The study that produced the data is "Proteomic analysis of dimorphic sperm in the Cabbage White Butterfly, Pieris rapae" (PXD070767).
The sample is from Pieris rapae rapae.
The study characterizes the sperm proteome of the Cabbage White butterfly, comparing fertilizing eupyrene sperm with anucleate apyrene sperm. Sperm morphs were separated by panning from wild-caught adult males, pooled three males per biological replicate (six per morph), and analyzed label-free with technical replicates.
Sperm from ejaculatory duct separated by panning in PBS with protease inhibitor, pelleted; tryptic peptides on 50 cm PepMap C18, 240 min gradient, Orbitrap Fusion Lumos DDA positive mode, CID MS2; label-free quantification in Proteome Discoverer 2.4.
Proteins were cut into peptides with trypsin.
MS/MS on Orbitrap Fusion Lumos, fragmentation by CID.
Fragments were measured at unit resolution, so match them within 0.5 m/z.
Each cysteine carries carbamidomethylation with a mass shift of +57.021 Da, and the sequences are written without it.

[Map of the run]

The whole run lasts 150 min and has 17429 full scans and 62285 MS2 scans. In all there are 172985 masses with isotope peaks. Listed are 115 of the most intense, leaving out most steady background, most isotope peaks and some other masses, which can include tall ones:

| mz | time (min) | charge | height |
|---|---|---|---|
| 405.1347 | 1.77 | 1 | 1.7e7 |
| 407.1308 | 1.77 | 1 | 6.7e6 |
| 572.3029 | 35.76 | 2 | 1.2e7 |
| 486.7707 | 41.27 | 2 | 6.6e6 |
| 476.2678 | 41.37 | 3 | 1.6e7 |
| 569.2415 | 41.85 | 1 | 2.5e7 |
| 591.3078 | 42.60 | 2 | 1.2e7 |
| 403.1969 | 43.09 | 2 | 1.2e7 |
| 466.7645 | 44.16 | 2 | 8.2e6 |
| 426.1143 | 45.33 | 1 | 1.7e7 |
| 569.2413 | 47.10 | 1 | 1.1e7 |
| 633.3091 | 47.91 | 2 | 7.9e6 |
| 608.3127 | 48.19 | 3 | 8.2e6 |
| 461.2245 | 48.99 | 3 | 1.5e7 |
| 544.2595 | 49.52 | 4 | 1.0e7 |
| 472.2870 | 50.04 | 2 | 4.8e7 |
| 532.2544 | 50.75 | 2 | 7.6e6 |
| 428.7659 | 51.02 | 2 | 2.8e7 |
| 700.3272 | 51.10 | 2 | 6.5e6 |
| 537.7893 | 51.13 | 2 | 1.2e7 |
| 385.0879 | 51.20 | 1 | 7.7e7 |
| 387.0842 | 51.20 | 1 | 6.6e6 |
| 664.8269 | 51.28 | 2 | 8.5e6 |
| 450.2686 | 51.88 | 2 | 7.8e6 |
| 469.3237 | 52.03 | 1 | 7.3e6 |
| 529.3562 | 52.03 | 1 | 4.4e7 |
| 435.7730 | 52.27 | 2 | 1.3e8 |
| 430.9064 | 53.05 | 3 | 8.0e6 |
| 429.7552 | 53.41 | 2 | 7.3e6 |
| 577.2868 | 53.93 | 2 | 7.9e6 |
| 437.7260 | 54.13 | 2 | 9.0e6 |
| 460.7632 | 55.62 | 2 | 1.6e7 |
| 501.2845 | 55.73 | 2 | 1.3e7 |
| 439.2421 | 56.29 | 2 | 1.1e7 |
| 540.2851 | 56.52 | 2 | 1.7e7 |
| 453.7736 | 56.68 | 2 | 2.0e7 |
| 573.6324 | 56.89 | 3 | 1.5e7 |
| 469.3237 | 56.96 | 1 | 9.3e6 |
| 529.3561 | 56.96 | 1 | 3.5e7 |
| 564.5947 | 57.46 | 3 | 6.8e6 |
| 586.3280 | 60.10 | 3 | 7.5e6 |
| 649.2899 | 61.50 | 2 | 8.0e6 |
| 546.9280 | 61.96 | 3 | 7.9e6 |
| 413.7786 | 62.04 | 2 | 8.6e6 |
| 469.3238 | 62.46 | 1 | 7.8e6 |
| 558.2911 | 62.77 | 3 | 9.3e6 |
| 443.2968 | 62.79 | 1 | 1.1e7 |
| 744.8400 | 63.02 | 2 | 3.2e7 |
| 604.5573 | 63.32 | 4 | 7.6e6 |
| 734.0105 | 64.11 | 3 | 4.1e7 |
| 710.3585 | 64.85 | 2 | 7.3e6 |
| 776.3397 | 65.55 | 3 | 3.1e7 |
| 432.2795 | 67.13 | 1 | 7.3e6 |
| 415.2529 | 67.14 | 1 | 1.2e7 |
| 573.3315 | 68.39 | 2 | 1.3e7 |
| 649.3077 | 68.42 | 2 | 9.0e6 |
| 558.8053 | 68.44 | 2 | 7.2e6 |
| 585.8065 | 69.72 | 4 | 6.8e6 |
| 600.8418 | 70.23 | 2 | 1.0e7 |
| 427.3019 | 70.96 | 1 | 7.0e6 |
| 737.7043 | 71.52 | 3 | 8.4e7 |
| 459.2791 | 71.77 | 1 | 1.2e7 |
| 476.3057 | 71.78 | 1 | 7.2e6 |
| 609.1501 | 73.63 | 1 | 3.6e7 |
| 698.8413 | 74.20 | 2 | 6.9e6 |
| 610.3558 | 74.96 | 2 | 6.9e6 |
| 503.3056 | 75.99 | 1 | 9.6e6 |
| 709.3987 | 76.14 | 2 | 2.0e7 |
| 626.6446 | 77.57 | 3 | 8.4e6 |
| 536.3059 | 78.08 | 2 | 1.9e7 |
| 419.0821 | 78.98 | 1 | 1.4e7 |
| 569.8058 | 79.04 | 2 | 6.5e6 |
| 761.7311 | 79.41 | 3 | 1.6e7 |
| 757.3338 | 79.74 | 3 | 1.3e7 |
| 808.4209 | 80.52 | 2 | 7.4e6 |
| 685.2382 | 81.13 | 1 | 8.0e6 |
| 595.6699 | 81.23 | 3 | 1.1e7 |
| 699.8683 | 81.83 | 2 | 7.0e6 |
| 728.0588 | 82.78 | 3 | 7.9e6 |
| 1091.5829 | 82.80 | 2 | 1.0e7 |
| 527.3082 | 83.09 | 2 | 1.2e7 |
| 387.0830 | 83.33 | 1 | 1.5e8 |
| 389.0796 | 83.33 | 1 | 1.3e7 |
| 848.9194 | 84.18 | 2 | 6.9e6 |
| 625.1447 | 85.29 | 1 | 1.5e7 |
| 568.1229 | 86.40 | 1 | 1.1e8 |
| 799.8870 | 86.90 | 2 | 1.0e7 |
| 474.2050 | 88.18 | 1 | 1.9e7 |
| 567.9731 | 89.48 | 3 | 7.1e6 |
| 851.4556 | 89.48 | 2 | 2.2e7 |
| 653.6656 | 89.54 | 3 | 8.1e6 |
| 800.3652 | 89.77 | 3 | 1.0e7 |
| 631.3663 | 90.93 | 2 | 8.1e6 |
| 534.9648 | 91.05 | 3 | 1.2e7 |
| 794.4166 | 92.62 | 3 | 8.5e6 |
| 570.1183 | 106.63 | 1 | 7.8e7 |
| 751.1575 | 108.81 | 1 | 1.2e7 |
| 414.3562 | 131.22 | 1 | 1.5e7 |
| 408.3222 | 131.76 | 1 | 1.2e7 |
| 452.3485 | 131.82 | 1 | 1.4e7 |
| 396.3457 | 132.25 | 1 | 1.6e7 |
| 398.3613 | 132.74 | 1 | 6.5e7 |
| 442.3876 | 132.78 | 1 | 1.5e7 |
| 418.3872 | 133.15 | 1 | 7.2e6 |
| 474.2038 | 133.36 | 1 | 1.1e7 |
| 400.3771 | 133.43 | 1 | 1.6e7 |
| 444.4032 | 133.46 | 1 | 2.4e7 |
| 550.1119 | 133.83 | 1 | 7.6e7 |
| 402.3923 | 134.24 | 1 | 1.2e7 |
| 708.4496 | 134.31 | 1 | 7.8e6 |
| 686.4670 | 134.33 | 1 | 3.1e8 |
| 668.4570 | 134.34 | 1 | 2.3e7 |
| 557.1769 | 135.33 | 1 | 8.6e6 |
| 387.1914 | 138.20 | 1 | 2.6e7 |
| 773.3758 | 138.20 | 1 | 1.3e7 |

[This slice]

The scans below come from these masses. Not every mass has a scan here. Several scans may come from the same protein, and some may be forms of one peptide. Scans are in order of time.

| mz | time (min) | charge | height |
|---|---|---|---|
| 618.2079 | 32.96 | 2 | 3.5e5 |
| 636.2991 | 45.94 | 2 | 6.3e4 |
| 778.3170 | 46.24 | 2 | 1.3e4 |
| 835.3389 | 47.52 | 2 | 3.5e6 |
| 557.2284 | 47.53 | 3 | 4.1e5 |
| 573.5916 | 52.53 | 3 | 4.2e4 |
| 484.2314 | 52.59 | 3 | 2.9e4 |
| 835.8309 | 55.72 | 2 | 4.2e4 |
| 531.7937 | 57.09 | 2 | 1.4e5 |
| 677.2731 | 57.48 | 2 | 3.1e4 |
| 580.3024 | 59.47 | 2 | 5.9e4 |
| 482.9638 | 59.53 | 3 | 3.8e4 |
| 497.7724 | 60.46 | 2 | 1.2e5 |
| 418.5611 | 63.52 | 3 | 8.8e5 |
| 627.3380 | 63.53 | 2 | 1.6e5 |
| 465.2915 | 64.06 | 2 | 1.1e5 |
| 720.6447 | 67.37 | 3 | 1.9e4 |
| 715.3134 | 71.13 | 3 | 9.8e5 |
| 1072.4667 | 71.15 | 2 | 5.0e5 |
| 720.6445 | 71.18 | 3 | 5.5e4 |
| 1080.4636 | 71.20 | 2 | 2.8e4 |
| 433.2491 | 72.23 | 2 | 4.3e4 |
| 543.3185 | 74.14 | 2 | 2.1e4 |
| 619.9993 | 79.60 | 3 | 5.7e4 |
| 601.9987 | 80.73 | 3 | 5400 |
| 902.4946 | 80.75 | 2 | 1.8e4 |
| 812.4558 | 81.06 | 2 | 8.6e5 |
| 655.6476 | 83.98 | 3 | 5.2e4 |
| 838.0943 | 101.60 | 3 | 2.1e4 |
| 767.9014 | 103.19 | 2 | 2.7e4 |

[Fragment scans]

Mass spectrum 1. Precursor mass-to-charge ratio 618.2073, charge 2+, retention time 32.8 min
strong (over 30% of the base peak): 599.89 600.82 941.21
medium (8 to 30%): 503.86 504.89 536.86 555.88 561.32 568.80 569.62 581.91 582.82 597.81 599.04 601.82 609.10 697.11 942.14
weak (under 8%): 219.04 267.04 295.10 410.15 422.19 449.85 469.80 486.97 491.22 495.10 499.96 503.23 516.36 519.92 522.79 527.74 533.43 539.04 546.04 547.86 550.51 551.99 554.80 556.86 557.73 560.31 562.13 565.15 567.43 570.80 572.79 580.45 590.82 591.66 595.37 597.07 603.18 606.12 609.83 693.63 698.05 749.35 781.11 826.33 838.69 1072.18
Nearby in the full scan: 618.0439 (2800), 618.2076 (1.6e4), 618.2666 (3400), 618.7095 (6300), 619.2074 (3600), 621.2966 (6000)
Candidate: YMDECDSCR
Chance of being right: 0.90
Protein: Pacifastin domain-containing protein (PIBRA_LOCUS6390, A0A9P0TDK2, Pieris brassicae)
What each peak is: 422.19: y3 | 697.11: y5 | 826.33: y6 | 941.21: y7 | 1072.18: y8 | 295.10: b2 | 410.15: b3 | 539.04: b4 | 267.04: a2 | 536.86: y8++ or y4 | 609.10: p-H2O++ | 698.05: y5 13C | 942.14: y7 13C

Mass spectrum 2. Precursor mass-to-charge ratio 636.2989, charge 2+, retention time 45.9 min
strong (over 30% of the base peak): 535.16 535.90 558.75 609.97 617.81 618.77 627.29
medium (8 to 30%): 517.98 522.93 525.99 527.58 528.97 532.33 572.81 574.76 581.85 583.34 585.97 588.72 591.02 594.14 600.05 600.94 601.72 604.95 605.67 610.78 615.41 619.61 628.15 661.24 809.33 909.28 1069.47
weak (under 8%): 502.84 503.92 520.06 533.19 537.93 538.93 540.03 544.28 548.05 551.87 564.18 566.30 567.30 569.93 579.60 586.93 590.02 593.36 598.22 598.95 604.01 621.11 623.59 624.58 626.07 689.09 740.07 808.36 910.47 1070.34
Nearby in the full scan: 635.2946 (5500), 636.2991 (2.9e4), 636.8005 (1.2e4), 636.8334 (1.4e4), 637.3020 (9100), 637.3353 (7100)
Candidate: TTCTFEGNTLK
Chance of being right: 0.99
Protein: Fatty acid-binding protein, muscle (PIBRA_LOCUS9994, A0A9P0TRV4, Pieris brassicae)
What each peak is: 532.33: y5 | 661.24: y6 | 808.36: y7 | 909.28: y8 | 1069.47: y9 | 535.16: y9++ | 585.97: y10++ | 593.36: b5-H2O | 627.29: p-H2O++ | 533.19: y5 13C | 910.47: y8 13C | 1070.34: y9 13C

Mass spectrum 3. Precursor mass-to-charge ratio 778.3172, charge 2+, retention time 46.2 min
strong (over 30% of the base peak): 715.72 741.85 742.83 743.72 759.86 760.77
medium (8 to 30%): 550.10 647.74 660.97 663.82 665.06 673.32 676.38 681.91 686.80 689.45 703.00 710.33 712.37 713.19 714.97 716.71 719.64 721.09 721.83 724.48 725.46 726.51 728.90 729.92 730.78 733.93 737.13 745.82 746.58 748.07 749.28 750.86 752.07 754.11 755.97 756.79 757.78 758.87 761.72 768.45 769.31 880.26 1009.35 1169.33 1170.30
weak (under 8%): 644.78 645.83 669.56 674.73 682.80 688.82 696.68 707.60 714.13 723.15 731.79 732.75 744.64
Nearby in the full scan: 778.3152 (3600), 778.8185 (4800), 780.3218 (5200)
Candidate: CLLCESQDSGACR
Chance of being right: 0.65
Also possible: none of these [0.35]
Protein: Pacifastin domain-containing protein (PIBRA_LOCUS6390, A0A9P0TDK2, Pieris brassicae), if the peptide is right
What each peak is: 550.10: y5 | 880.26: y8 | 1009.35: y9 | 1169.33: y10 | 676.38: b5

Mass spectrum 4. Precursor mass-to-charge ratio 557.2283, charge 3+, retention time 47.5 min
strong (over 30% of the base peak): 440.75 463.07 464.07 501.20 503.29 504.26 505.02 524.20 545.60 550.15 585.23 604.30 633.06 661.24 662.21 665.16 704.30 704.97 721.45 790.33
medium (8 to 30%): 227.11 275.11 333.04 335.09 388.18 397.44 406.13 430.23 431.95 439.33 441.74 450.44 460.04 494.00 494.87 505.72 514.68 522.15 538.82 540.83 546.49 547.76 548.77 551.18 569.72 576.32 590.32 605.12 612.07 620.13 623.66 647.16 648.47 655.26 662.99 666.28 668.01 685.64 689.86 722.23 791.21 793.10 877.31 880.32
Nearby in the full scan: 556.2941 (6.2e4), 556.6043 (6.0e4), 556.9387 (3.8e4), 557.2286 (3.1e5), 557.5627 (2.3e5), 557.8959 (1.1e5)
Candidate: NCLLCESQDSGACR
Chance of being right: 0.99
Protein: Pacifastin domain-containing protein (PIBRA_LOCUS6390, A0A9P0TDK2, Pieris brassicae)
What each peak is: 335.09: y2 | 406.13: y3 | 463.07: y4 | 550.15: y5 | 665.16: y6 | 333.04: y6++ | 880.32: y8 | 440.75: y8++ | 585.23: y10++ | 275.11: b2 | 501.20: b4 | 661.24: b5 | 790.33: b6 | 877.31: b7 | 439.33: b7++ | 503.29: b8++ | 604.30: b10++ | 647.16: y6-H2O | 388.18: b3 or y3-H2O | 551.18: y5 13C | 666.28: y6 13C | 791.21: b6 13C

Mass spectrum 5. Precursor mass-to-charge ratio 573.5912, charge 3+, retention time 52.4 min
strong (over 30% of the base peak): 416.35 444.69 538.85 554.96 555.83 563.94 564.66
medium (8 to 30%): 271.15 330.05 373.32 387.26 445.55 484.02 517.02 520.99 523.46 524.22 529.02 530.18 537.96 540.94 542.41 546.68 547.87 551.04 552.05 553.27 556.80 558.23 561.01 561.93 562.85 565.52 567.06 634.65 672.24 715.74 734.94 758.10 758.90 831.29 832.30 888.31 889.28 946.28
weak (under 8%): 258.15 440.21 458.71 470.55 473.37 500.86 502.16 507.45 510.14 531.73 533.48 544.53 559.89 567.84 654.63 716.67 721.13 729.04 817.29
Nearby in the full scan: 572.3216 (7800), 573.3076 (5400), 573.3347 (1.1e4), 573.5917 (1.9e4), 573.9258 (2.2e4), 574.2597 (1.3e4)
Candidate: CKPGGCLDPPFGEER
Chance of being right: 0.90
Protein: Uncharacterized protein (PIBRA_LOCUS6123, A0A9P0XBW8, Pieris brassicae)
What each peak is: 831.29: y7 | 416.35: y7++ | 946.28: y8 | 715.74: y13++ | 387.26: b7++ | 888.31: b8 | 444.69: b8++ | 271.15: b2-H2O | 832.30: y7 13C | 889.28: b8 13C

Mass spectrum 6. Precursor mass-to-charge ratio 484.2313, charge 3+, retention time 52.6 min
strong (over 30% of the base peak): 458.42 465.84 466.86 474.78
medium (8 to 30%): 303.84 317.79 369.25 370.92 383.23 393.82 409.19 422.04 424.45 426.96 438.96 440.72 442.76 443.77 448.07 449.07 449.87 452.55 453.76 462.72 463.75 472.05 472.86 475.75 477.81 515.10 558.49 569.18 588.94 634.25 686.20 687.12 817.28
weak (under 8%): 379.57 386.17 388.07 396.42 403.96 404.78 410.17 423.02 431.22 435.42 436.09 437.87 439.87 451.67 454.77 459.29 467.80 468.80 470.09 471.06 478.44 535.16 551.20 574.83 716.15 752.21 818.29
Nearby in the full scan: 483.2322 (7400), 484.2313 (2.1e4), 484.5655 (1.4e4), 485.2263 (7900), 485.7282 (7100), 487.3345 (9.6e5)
Candidate: GNHILVMCDTYK
Chance of being right: 0.90
Protein: Glutamine synthetase (PMACD_LOCUS744, A0A821LJK3, Pieris macdunnoughi)
What each peak is: 686.20: y5 | 817.28: y6 | 409.19: y6++ | 458.42: y7++ | 515.10: y8++ | 422.04: b4 | 535.16: b5 | 634.25: b6 | 317.79: b6++ | 383.23: b7++ | 818.29: y6 13C

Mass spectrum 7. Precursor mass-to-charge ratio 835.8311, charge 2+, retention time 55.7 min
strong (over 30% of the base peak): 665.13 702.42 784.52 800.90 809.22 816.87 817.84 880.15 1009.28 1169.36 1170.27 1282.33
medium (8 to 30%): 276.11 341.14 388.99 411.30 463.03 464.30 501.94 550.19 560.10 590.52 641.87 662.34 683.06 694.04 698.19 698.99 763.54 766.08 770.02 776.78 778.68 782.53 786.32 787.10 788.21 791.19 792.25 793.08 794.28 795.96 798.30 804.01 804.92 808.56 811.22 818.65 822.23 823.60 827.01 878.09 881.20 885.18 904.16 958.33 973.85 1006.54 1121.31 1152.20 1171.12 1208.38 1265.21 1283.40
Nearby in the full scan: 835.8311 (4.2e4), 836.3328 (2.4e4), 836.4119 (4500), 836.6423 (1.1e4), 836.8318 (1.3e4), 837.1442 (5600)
Relative to scan 4, this peptide measures about 0.98 Da heavier. Recurring here: scan 4's y4, y5, y6 and y8.
Candidate: N[+0.9840]CLLCESQDSGACR
Chance of being right: 0.98
Protein: Pacifastin domain-containing protein (PIBRA_LOCUS6390, A0A9P0TDK2, Pieris brassicae)
What each peak is: 463.03: y4 | 550.19: y5 | 665.13: y6 | 793.08: y7 | 880.15: y8 | 1009.28: y9 | 1169.36: y10 | 1282.33: y11 | 641.87: y11++ | 698.19: y12++ | 276.11: b2 | 388.99: b3 | 501.94: b4 | 662.34: b5 | 791.19: b6 | 878.09: b7 | 1121.31: b9 | 1208.38: b10 | 827.01: p-H2O++ | 792.25: b6 13C | 881.20: y8 13C | 1283.40: y11 13C

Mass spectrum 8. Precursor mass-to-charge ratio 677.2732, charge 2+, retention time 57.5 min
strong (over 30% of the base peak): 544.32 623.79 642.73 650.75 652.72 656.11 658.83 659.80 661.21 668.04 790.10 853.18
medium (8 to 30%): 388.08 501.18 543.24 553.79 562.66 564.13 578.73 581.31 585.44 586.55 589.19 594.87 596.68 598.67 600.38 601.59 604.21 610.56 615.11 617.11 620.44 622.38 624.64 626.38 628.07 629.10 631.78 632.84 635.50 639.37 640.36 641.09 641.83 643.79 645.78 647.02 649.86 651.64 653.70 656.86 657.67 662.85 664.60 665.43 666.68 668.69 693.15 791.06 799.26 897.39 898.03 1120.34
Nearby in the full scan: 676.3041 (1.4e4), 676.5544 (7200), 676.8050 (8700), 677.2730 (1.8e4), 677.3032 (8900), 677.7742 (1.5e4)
Compared with scan 4, the neutral mass is about 316.13 Da lighter. Shared peaks include scan 4's b4, b5 and b6. Shifted by that mass: that scan's y8 to 564.13 (y6 here).
Candidate: NCLLCESQDSGA
Chance of being right: 0.60
Also possible: none of these [0.40]
Protein: Pacifastin domain-containing protein (PIBRA_LOCUS6390, A0A9P0TDK2, Pieris brassicae), if the peptide is right
What each peak is: 564.13: y6 | 693.15: y7 | 853.18: y8 | 388.08: b3 | 501.18: b4 | 661.21: b5 | 790.10: b6 | 1120.34: b9 | 668.04: p-H2O++ | 791.06: b6 13C

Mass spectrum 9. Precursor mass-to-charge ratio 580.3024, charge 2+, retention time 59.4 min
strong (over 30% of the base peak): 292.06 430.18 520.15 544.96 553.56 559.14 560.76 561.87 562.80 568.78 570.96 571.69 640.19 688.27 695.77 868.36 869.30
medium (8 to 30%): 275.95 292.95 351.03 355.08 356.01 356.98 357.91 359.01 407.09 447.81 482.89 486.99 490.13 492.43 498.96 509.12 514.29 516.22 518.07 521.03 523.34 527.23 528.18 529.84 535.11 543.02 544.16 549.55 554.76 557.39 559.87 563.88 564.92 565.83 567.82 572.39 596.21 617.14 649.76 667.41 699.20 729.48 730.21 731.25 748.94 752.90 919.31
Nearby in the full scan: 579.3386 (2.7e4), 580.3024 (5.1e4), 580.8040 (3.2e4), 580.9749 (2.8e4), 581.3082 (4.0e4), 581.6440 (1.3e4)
Candidate: YQDLPLPADK
Chance of being right: 0.99
Protein: Glutamine synthetase (PMACD_LOCUS744, A0A821LJK3, Pieris macdunnoughi)
What each peak is: 430.18: y4 | 640.19: y6 | 868.36: y8 | 292.06: b2 | 407.09: b3 | 520.15: b4 | 617.14: b5 | 730.21: b6 | 570.96: p-H2O++ | 521.03: b4 13C | 869.30: y8 13C

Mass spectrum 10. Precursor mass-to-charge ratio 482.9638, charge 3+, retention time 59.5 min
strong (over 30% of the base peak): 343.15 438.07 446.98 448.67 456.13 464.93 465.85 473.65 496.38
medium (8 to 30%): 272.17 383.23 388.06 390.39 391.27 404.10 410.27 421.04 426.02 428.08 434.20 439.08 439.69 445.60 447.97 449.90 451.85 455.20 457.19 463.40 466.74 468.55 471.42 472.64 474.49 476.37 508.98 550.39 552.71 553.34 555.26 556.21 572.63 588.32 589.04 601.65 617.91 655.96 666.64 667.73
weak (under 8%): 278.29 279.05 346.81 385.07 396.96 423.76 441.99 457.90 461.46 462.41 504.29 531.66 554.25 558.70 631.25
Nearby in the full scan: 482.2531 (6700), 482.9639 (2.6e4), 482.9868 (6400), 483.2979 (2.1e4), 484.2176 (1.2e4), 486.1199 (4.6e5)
Candidate: LVERPSPLVLAPR
Chance of being right: 0.99
Protein: Coatomer subunit beta (PIBRA_LOCUS12389, A0A9P0TQF7, Pieris brassicae)
What each peak is: 272.17: y2 | 343.15: y3 | 456.13: y4 | 555.26: y5 | 278.29: y5++ | 383.23: y7++ | 617.91: y11++ | 390.39: b7++ | 446.98: b8++ | 496.38: b9++ | 588.32: b11++ | 457.19: y4 13C

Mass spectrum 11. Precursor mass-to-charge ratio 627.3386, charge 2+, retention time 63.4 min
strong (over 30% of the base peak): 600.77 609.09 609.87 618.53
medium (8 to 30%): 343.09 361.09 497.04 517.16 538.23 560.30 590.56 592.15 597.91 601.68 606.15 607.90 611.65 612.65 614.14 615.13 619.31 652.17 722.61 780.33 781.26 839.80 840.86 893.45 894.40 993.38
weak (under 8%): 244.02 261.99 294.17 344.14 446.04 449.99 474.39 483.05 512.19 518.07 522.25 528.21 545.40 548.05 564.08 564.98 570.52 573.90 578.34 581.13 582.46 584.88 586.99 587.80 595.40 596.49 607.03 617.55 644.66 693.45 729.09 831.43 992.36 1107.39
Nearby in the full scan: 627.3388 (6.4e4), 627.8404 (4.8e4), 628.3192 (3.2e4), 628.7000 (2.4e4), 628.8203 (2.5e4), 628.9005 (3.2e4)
Candidate: CTVIKNPFFK
Chance of being right: 0.98
Protein: Pacifastin domain-containing protein (PIBRA_LOCUS6390, A0A9P0TDK2, Pieris brassicae)
What each peak is: 294.17: y2 | 538.23: y4 | 652.17: y5 | 780.33: y6 | 893.45: y7 | 497.04: y8++ | 261.99: b2 | 361.09: b3 | 1107.39: b9 | 244.02: b2-H2O | 343.09: b3-H2O | 618.53: p-H2O++ | 781.26: y6 13C

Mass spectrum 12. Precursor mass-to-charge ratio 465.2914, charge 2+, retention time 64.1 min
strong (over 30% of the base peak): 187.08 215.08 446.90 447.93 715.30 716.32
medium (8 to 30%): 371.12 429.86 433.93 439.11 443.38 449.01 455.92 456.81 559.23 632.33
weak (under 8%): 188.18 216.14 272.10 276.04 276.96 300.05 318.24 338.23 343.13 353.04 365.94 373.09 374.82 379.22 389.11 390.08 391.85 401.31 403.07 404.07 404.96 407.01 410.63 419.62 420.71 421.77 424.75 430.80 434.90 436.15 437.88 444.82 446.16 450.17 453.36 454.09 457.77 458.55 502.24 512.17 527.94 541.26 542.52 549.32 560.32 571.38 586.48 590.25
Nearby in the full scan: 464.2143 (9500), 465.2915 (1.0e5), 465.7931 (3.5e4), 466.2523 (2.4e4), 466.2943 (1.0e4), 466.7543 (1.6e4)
Candidate: TIGVGLITR
Chance of being right: 0.98
Protein: Fatty acid-binding protein, muscle (PIBRA_LOCUS9994, A0A9P0TRV4, Pieris brassicae)
What each peak is: 276.04: y2 | 389.11: y3 | 502.24: y4 | 559.23: y5 | 715.30: y7 | 215.08: b2 | 272.10: b3 | 371.12: b4 | 187.08: a2 | 560.32: y5 13C | 716.32: y7 13C

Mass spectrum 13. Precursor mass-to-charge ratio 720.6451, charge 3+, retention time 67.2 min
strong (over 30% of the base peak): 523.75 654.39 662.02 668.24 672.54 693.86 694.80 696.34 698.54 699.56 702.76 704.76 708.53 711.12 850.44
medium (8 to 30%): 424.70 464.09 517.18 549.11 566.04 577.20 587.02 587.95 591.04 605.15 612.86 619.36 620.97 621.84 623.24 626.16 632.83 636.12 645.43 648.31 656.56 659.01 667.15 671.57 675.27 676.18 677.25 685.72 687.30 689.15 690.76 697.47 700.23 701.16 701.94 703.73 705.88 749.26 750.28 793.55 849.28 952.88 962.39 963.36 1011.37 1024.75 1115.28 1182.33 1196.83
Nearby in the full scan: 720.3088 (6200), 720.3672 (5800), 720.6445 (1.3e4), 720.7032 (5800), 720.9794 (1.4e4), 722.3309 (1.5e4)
Candidate: AM[+15.9949]PSCVYCEPTVTALCER
Chance of being right: 0.99
Protein: Pacifastin domain-containing protein (PIBRA_LOCUS6390, A0A9P0TDK2, Pieris brassicae)
What each peak is: 464.09: y3 | 577.20: y4 | 648.31: y5 | 749.26: y6 | 523.75: y9++ | 668.24: y11++ | 662.02: b6

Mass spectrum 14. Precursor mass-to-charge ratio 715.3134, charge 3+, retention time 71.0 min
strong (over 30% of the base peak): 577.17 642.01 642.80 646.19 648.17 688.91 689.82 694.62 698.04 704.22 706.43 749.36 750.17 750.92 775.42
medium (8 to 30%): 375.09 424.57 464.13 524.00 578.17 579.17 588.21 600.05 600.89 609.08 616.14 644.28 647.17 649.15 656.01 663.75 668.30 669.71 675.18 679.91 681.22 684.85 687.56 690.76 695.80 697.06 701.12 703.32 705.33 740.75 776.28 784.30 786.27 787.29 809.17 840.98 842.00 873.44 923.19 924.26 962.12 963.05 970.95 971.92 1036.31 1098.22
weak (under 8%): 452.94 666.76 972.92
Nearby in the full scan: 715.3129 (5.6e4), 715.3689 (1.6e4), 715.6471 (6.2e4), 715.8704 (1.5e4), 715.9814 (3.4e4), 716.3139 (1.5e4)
Compared with scan 13, this peptide measures about 16.00 Da lighter. Recurring here: that scan's y3, y4, y5, y6, y9++ and y11++. Moved by the same mass: scan 13's b6 to 646.19.
Candidate: AMPSCVYCEPTVTALCER
Chance of being right: 0.99
Protein: Pacifastin domain-containing protein (PIBRA_LOCUS6390, A0A9P0TDK2, Pieris brassicae)
What each peak is: 464.13: y3 | 577.17: y4 | 648.17: y5 | 749.36: y6 | 375.09: y6++ | 524.00: y9++ | 588.21: y10++ | 668.30: y11++ | 646.19: b6 | 809.17: b7 | 698.04: b12++ | 784.30: b14++ | 840.98: b15++ | 775.42: b14-H2O++ | 578.17: y4 13C | 647.17: b6 13C | 649.15: y5 13C | 750.17: y6 13C

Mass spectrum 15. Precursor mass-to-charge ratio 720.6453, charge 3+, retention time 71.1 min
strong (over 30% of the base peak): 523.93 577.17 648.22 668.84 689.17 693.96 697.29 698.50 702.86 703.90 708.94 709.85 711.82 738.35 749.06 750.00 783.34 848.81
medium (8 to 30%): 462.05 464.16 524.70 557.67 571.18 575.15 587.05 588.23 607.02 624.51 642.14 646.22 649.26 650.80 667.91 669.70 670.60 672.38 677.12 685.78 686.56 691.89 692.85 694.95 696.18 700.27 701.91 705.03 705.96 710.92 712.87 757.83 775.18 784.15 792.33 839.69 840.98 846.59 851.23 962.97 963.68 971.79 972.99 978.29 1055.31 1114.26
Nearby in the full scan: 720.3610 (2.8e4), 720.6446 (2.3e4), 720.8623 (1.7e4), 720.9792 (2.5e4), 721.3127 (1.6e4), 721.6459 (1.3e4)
Same precursor as scan 13, but 4 min later. The peaks in common include scan 13's y3, y4, y5 and y9++.
Candidate: AM[+15.9949]PSCVYCEPTVTALCER
Chance of being right: 0.99
Protein: Pacifastin domain-containing protein (PIBRA_LOCUS6390, A0A9P0TDK2, Pieris brassicae)
What each peak is: 464.16: y3 | 577.17: y4 | 648.22: y5 | 523.93: y9++ | 588.23: y10++ | 750.00: y12++ | 1114.26: b9 | 557.67: b9++ | 792.33: b14++ | 848.81: b15++ | 697.29: b12-H2O++ | 783.34: b14-H2O++ | 649.26: y5 13C

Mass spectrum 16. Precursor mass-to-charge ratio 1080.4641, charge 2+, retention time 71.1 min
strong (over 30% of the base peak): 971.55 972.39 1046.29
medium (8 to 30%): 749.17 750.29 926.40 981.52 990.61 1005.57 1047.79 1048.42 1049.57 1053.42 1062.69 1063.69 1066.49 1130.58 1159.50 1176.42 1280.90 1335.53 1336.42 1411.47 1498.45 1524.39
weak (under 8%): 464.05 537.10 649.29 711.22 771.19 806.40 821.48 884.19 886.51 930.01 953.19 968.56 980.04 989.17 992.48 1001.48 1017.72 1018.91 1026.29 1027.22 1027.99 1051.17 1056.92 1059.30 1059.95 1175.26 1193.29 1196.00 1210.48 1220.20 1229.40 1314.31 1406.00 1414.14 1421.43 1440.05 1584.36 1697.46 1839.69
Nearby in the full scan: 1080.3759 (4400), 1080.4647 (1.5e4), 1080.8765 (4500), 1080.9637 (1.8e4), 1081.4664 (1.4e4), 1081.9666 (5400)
Candidate: AM[+15.9949]PSCVYCEPTVTALCER
Chance of being right: 0.90
Protein: Pacifastin domain-containing protein (PIBRA_LOCUS6390, A0A9P0TDK2, Pieris brassicae)
What each peak is: 464.05: y3 | 749.17: y6 | 1046.29: y9 | 1175.26: y10 | 1335.53: y11 | 1498.45: y12 | 971.55: y16++ | 1411.47: b12 | 1193.29: b10-H2O | 750.29: y6 13C

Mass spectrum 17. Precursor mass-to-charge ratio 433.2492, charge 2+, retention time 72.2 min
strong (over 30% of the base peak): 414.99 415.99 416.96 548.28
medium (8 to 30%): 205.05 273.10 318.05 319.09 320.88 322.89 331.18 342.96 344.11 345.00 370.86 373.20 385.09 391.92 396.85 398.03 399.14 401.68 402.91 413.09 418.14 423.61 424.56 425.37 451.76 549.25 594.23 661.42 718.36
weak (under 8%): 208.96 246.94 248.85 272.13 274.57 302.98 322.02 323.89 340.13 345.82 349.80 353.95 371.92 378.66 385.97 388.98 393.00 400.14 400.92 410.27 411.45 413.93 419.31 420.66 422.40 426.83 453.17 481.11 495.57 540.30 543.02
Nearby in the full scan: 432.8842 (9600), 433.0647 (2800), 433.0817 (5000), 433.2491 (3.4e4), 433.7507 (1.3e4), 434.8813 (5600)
Candidate: FGIYLPR
Chance of being right: 0.95
Protein: Uncharacterized protein (PIBRA_LOCUS14404, A0A9P0TV14, Pieris brassicae)
What each peak is: 272.13: y2 | 385.09: y3 | 548.28: y4 | 661.42: y5 | 331.18: y5++ | 718.36: y6 | 205.05: b2 | 318.05: b3 | 481.11: b4 | 594.23: b5 | 549.25: y4 13C

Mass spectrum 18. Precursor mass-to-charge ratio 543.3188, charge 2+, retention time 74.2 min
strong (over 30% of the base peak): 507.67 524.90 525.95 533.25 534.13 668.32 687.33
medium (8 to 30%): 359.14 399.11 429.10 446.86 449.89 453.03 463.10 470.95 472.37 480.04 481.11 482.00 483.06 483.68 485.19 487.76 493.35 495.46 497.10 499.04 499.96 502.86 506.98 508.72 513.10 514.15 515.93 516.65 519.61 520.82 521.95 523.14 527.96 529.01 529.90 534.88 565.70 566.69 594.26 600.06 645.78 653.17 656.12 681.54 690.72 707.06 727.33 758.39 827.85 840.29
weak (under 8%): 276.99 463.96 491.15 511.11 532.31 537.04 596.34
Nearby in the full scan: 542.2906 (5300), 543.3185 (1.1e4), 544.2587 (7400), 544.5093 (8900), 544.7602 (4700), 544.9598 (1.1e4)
Candidate: DVLASAVAIAR
Chance of being right: 0.85
Also possible: VDREGVALVK [0.05]
The evidence is split between these peptides.
Protein: Cytosol aminopeptidase domain-containing protein (PIBRA_LOCUS4227, A0A9P0T7N4, Pieris brassicae)
What each peak is, assuming the first: 359.14: y3 | 687.33: y7 | 758.39: y8 | 399.11: b4 | 727.33: b8 | 840.29: b9 | 511.11: y5-H2O | 534.13: p-H2O++

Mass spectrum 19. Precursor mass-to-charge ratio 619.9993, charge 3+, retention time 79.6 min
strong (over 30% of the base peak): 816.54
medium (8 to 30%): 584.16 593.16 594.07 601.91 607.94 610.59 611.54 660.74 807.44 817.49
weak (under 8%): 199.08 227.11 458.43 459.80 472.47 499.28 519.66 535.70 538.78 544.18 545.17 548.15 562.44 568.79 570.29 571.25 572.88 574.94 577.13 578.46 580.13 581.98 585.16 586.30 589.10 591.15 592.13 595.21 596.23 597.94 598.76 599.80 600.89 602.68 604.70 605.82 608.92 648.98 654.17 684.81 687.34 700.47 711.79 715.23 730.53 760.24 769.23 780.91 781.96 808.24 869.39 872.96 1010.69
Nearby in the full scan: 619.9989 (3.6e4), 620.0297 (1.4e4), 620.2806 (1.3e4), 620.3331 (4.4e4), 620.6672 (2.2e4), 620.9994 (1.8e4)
Candidate: IIATYIWIDGTGEHLR
Chance of being right: 0.99
Protein: Glutamine synthetase (PMACD_LOCUS744, A0A821LJK3, Pieris macdunnoughi)
What each peak is: 769.23: y7 | 499.28: y9++ | 648.98: y11++ | 780.91: y13++ | 816.54: y14++ | 872.96: y15++ | 227.11: b2 | 593.16: y5-H2O | 807.44: y14-H2O++

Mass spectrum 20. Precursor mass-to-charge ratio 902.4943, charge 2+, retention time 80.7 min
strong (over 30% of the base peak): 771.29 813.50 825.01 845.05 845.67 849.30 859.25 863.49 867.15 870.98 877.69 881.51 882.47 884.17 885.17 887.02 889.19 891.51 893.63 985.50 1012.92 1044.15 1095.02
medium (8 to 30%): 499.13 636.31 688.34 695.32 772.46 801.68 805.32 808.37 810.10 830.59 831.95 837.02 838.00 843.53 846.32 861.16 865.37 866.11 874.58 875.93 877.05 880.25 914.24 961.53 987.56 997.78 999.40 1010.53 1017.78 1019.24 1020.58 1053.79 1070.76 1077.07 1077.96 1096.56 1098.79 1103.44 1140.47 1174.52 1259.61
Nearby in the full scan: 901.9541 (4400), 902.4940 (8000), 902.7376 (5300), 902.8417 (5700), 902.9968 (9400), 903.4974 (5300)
Candidate: YEAAGTLITLSNAPAALK
Chance of being right: 0.90
Protein: Coatomer subunit beta (PIBRA_LOCUS12389, A0A9P0TQF7, Pieris brassicae)
What each peak is: 499.13: y5 | 771.29: y8 | 884.17: y9 | 985.50: y10 | 688.34: b7-H2O | 893.63: p-H2O++ | 772.46: y8 13C | 885.17: y9 13C

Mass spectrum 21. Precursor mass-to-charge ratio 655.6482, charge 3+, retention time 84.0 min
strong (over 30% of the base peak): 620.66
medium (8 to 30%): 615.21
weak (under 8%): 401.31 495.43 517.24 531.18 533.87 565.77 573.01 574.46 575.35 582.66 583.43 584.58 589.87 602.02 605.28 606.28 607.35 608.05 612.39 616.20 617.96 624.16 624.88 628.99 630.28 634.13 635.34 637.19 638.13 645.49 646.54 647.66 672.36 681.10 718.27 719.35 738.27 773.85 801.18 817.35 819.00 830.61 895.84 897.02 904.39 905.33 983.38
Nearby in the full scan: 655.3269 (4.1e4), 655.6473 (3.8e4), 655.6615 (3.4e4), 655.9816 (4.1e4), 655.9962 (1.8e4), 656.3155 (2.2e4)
Candidate: RPASNCDPYSVIDALMR
Chance of being right: 0.99
Protein: Glutamine synthetase (PMACD_LOCUS744, A0A821LJK3, Pieris macdunnoughi)
What each peak is: 605.28: y5 | 718.27: y6 | 582.66: y10++ | 801.18: b7 | 531.18: b9++ | 624.16: b11++ | 615.21: b11-H2O++ | 719.35: y6 13C

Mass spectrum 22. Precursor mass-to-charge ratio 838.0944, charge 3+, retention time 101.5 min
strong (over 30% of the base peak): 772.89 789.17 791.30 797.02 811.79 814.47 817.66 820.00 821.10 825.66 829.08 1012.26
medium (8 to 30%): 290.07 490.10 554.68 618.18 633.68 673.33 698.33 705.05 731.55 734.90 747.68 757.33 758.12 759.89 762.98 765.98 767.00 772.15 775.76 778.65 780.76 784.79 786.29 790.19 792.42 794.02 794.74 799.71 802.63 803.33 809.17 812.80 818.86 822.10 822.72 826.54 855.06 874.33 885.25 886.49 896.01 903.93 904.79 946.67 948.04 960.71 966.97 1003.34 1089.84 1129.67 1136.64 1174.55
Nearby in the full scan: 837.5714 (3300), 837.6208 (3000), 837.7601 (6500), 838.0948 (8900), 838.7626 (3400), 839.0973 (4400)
Candidate: VASTENGIIFGN[+0.9840]IVYEVSGASLDR
Chance of being right: 0.20
Also possible: VASTENGIIFGNIVYEVSGASLDR via the M+1 peak [0.10]; VASTEN[+0.9840]GIIFGNIVYEVSGASLDR [0.10]; none of these [0.60]
A deamidated peptide is hard to tell from a heavier isotope of the unmodified one.
Protein: Coatomer subunit beta (PIBRA_LOCUS12389, A0A9P0TQF7, Pieris brassicae), if the peptide is right
What each peak is, assuming the first: 290.07: y2 | 490.10: y4 | 618.18: y6 | 814.47: y15++ | 855.06: b16++ | 948.04: b18++ | 1012.26: b20++

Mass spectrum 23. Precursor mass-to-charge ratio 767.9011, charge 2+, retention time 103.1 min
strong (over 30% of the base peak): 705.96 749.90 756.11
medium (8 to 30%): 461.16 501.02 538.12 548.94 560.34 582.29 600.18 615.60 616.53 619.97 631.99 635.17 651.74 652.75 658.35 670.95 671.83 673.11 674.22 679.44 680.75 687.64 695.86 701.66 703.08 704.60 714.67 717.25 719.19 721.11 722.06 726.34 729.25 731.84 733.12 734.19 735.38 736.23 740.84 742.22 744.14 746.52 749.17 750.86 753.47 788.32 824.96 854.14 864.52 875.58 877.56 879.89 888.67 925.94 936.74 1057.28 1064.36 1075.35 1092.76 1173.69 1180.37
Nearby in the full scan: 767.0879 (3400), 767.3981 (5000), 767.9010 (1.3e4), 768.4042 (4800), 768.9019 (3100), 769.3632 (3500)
Candidate: no confident match

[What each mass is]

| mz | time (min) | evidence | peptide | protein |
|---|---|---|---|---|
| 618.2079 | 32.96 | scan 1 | YMDECDSCR | Pacifastin domain-containing protein (A0A9P0TDK2) |
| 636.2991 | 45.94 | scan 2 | TTCTFEGNTLK | Fatty acid-binding protein, muscle (A0A9P0TRV4) |
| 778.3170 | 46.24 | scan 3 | CLLCESQDSGACR (uncertain) | Pacifastin domain-containing protein (A0A9P0TDK2), if the peptide is right |
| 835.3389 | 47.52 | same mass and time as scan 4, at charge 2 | NCLLCESQDSGACR | Pacifastin domain-containing protein (A0A9P0TDK2) |
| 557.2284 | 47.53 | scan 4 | NCLLCESQDSGACR | Pacifastin domain-containing protein (A0A9P0TDK2) |
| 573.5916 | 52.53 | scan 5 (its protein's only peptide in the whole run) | CKPGGCLDPPFGEER | Uncharacterized protein (A0A9P0XBW8) (rests on one peptide) |
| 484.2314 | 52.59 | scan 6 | GNHILVMCDTYK | Glutamine synthetase (A0A821LJK3) |
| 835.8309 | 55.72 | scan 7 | N[+0.9840]CLLCESQDSGACR | Pacifastin domain-containing protein (A0A9P0TDK2) |
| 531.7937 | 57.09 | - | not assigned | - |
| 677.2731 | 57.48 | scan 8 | NCLLCESQDSGA (uncertain) | Pacifastin domain-containing protein (A0A9P0TDK2), if the peptide is right |
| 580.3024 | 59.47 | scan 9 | YQDLPLPADK | Glutamine synthetase (A0A821LJK3) |
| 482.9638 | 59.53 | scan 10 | LVERPSPLVLAPR | Coatomer subunit beta (A0A9P0TQF7) |
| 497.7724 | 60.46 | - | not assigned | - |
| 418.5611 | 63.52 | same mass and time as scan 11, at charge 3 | CTVIKNPFFK | Pacifastin domain-containing protein (A0A9P0TDK2) |
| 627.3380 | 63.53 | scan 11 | CTVIKNPFFK | Pacifastin domain-containing protein (A0A9P0TDK2) |
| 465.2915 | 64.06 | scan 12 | TIGVGLITR | Fatty acid-binding protein, muscle (A0A9P0TRV4) |
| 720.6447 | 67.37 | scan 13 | AM[+15.9949]PSCVYCEPTVTALCER | Pacifastin domain-containing protein (A0A9P0TDK2) |
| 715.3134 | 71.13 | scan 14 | AMPSCVYCEPTVTALCER | Pacifastin domain-containing protein (A0A9P0TDK2) |
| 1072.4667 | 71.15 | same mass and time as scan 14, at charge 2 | AMPSCVYCEPTVTALCER | Pacifastin domain-containing protein (A0A9P0TDK2) |
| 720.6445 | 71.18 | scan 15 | AM[+15.9949]PSCVYCEPTVTALCER | Pacifastin domain-containing protein (A0A9P0TDK2) |
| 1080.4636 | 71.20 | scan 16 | AM[+15.9949]PSCVYCEPTVTALCER | Pacifastin domain-containing protein (A0A9P0TDK2) |
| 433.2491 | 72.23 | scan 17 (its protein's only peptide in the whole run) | FGIYLPR | Uncharacterized protein (A0A9P0TV14) (rests on one peptide) |
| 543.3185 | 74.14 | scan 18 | DVLASAVAIAR | Cytosol aminopeptidase domain-containing protein (A0A9P0T7N4) |
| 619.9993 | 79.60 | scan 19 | IIATYIWIDGTGEHLR | Glutamine synthetase (A0A821LJK3) |
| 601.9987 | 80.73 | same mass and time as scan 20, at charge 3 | YEAAGTLITLSNAPAALK | Coatomer subunit beta (A0A9P0TQF7) |
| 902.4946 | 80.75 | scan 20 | YEAAGTLITLSNAPAALK | Coatomer subunit beta (A0A9P0TQF7) |
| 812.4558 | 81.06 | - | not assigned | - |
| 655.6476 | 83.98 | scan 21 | RPASNCDPYSVIDALMR | Glutamine synthetase (A0A821LJK3) |
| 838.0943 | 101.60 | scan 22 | VASTENGIIFGN[+0.9840]IVYEVSGASLDR (only a guess) | Coatomer subunit beta (A0A9P0TQF7), if the peptide is right |
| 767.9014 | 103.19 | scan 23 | not assigned | - |

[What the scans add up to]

- Scans 1, 4, 7, 11, 13, 14, 15 and 16: 4 peptides of Pacifastin domain-containing protein (PIBRA_LOCUS6390, A0A9P0TDK2, Pieris brassicae). These scans cover residues 89-120, 127-136 and 143-151 of its 183 residues. Scans 3 and 8 may belong here too.
- Scans 2 and 12: 2 peptides of Fatty acid-binding protein, muscle (PIBRA_LOCUS9994, A0A9P0TRV4, Pieris brassicae). These scans cover residues 22-30 and 82-92 of its 132 residues.
- Scans 6, 9, 19 and 21: 4 peptides of Glutamine synthetase (PMACD_LOCUS744, A0A821LJK3, Pieris macdunnoughi). These scans cover residues 35-60, 111-122 and 359-375 of its 381 residues.
- Scans 10 and 20: 2 peptides of Coatomer subunit beta (PIBRA_LOCUS12389, A0A9P0TQF7, Pieris brassicae). These scans cover residues 280-297 and 772-784 of its 966 residues. Scan 22 may belong here too.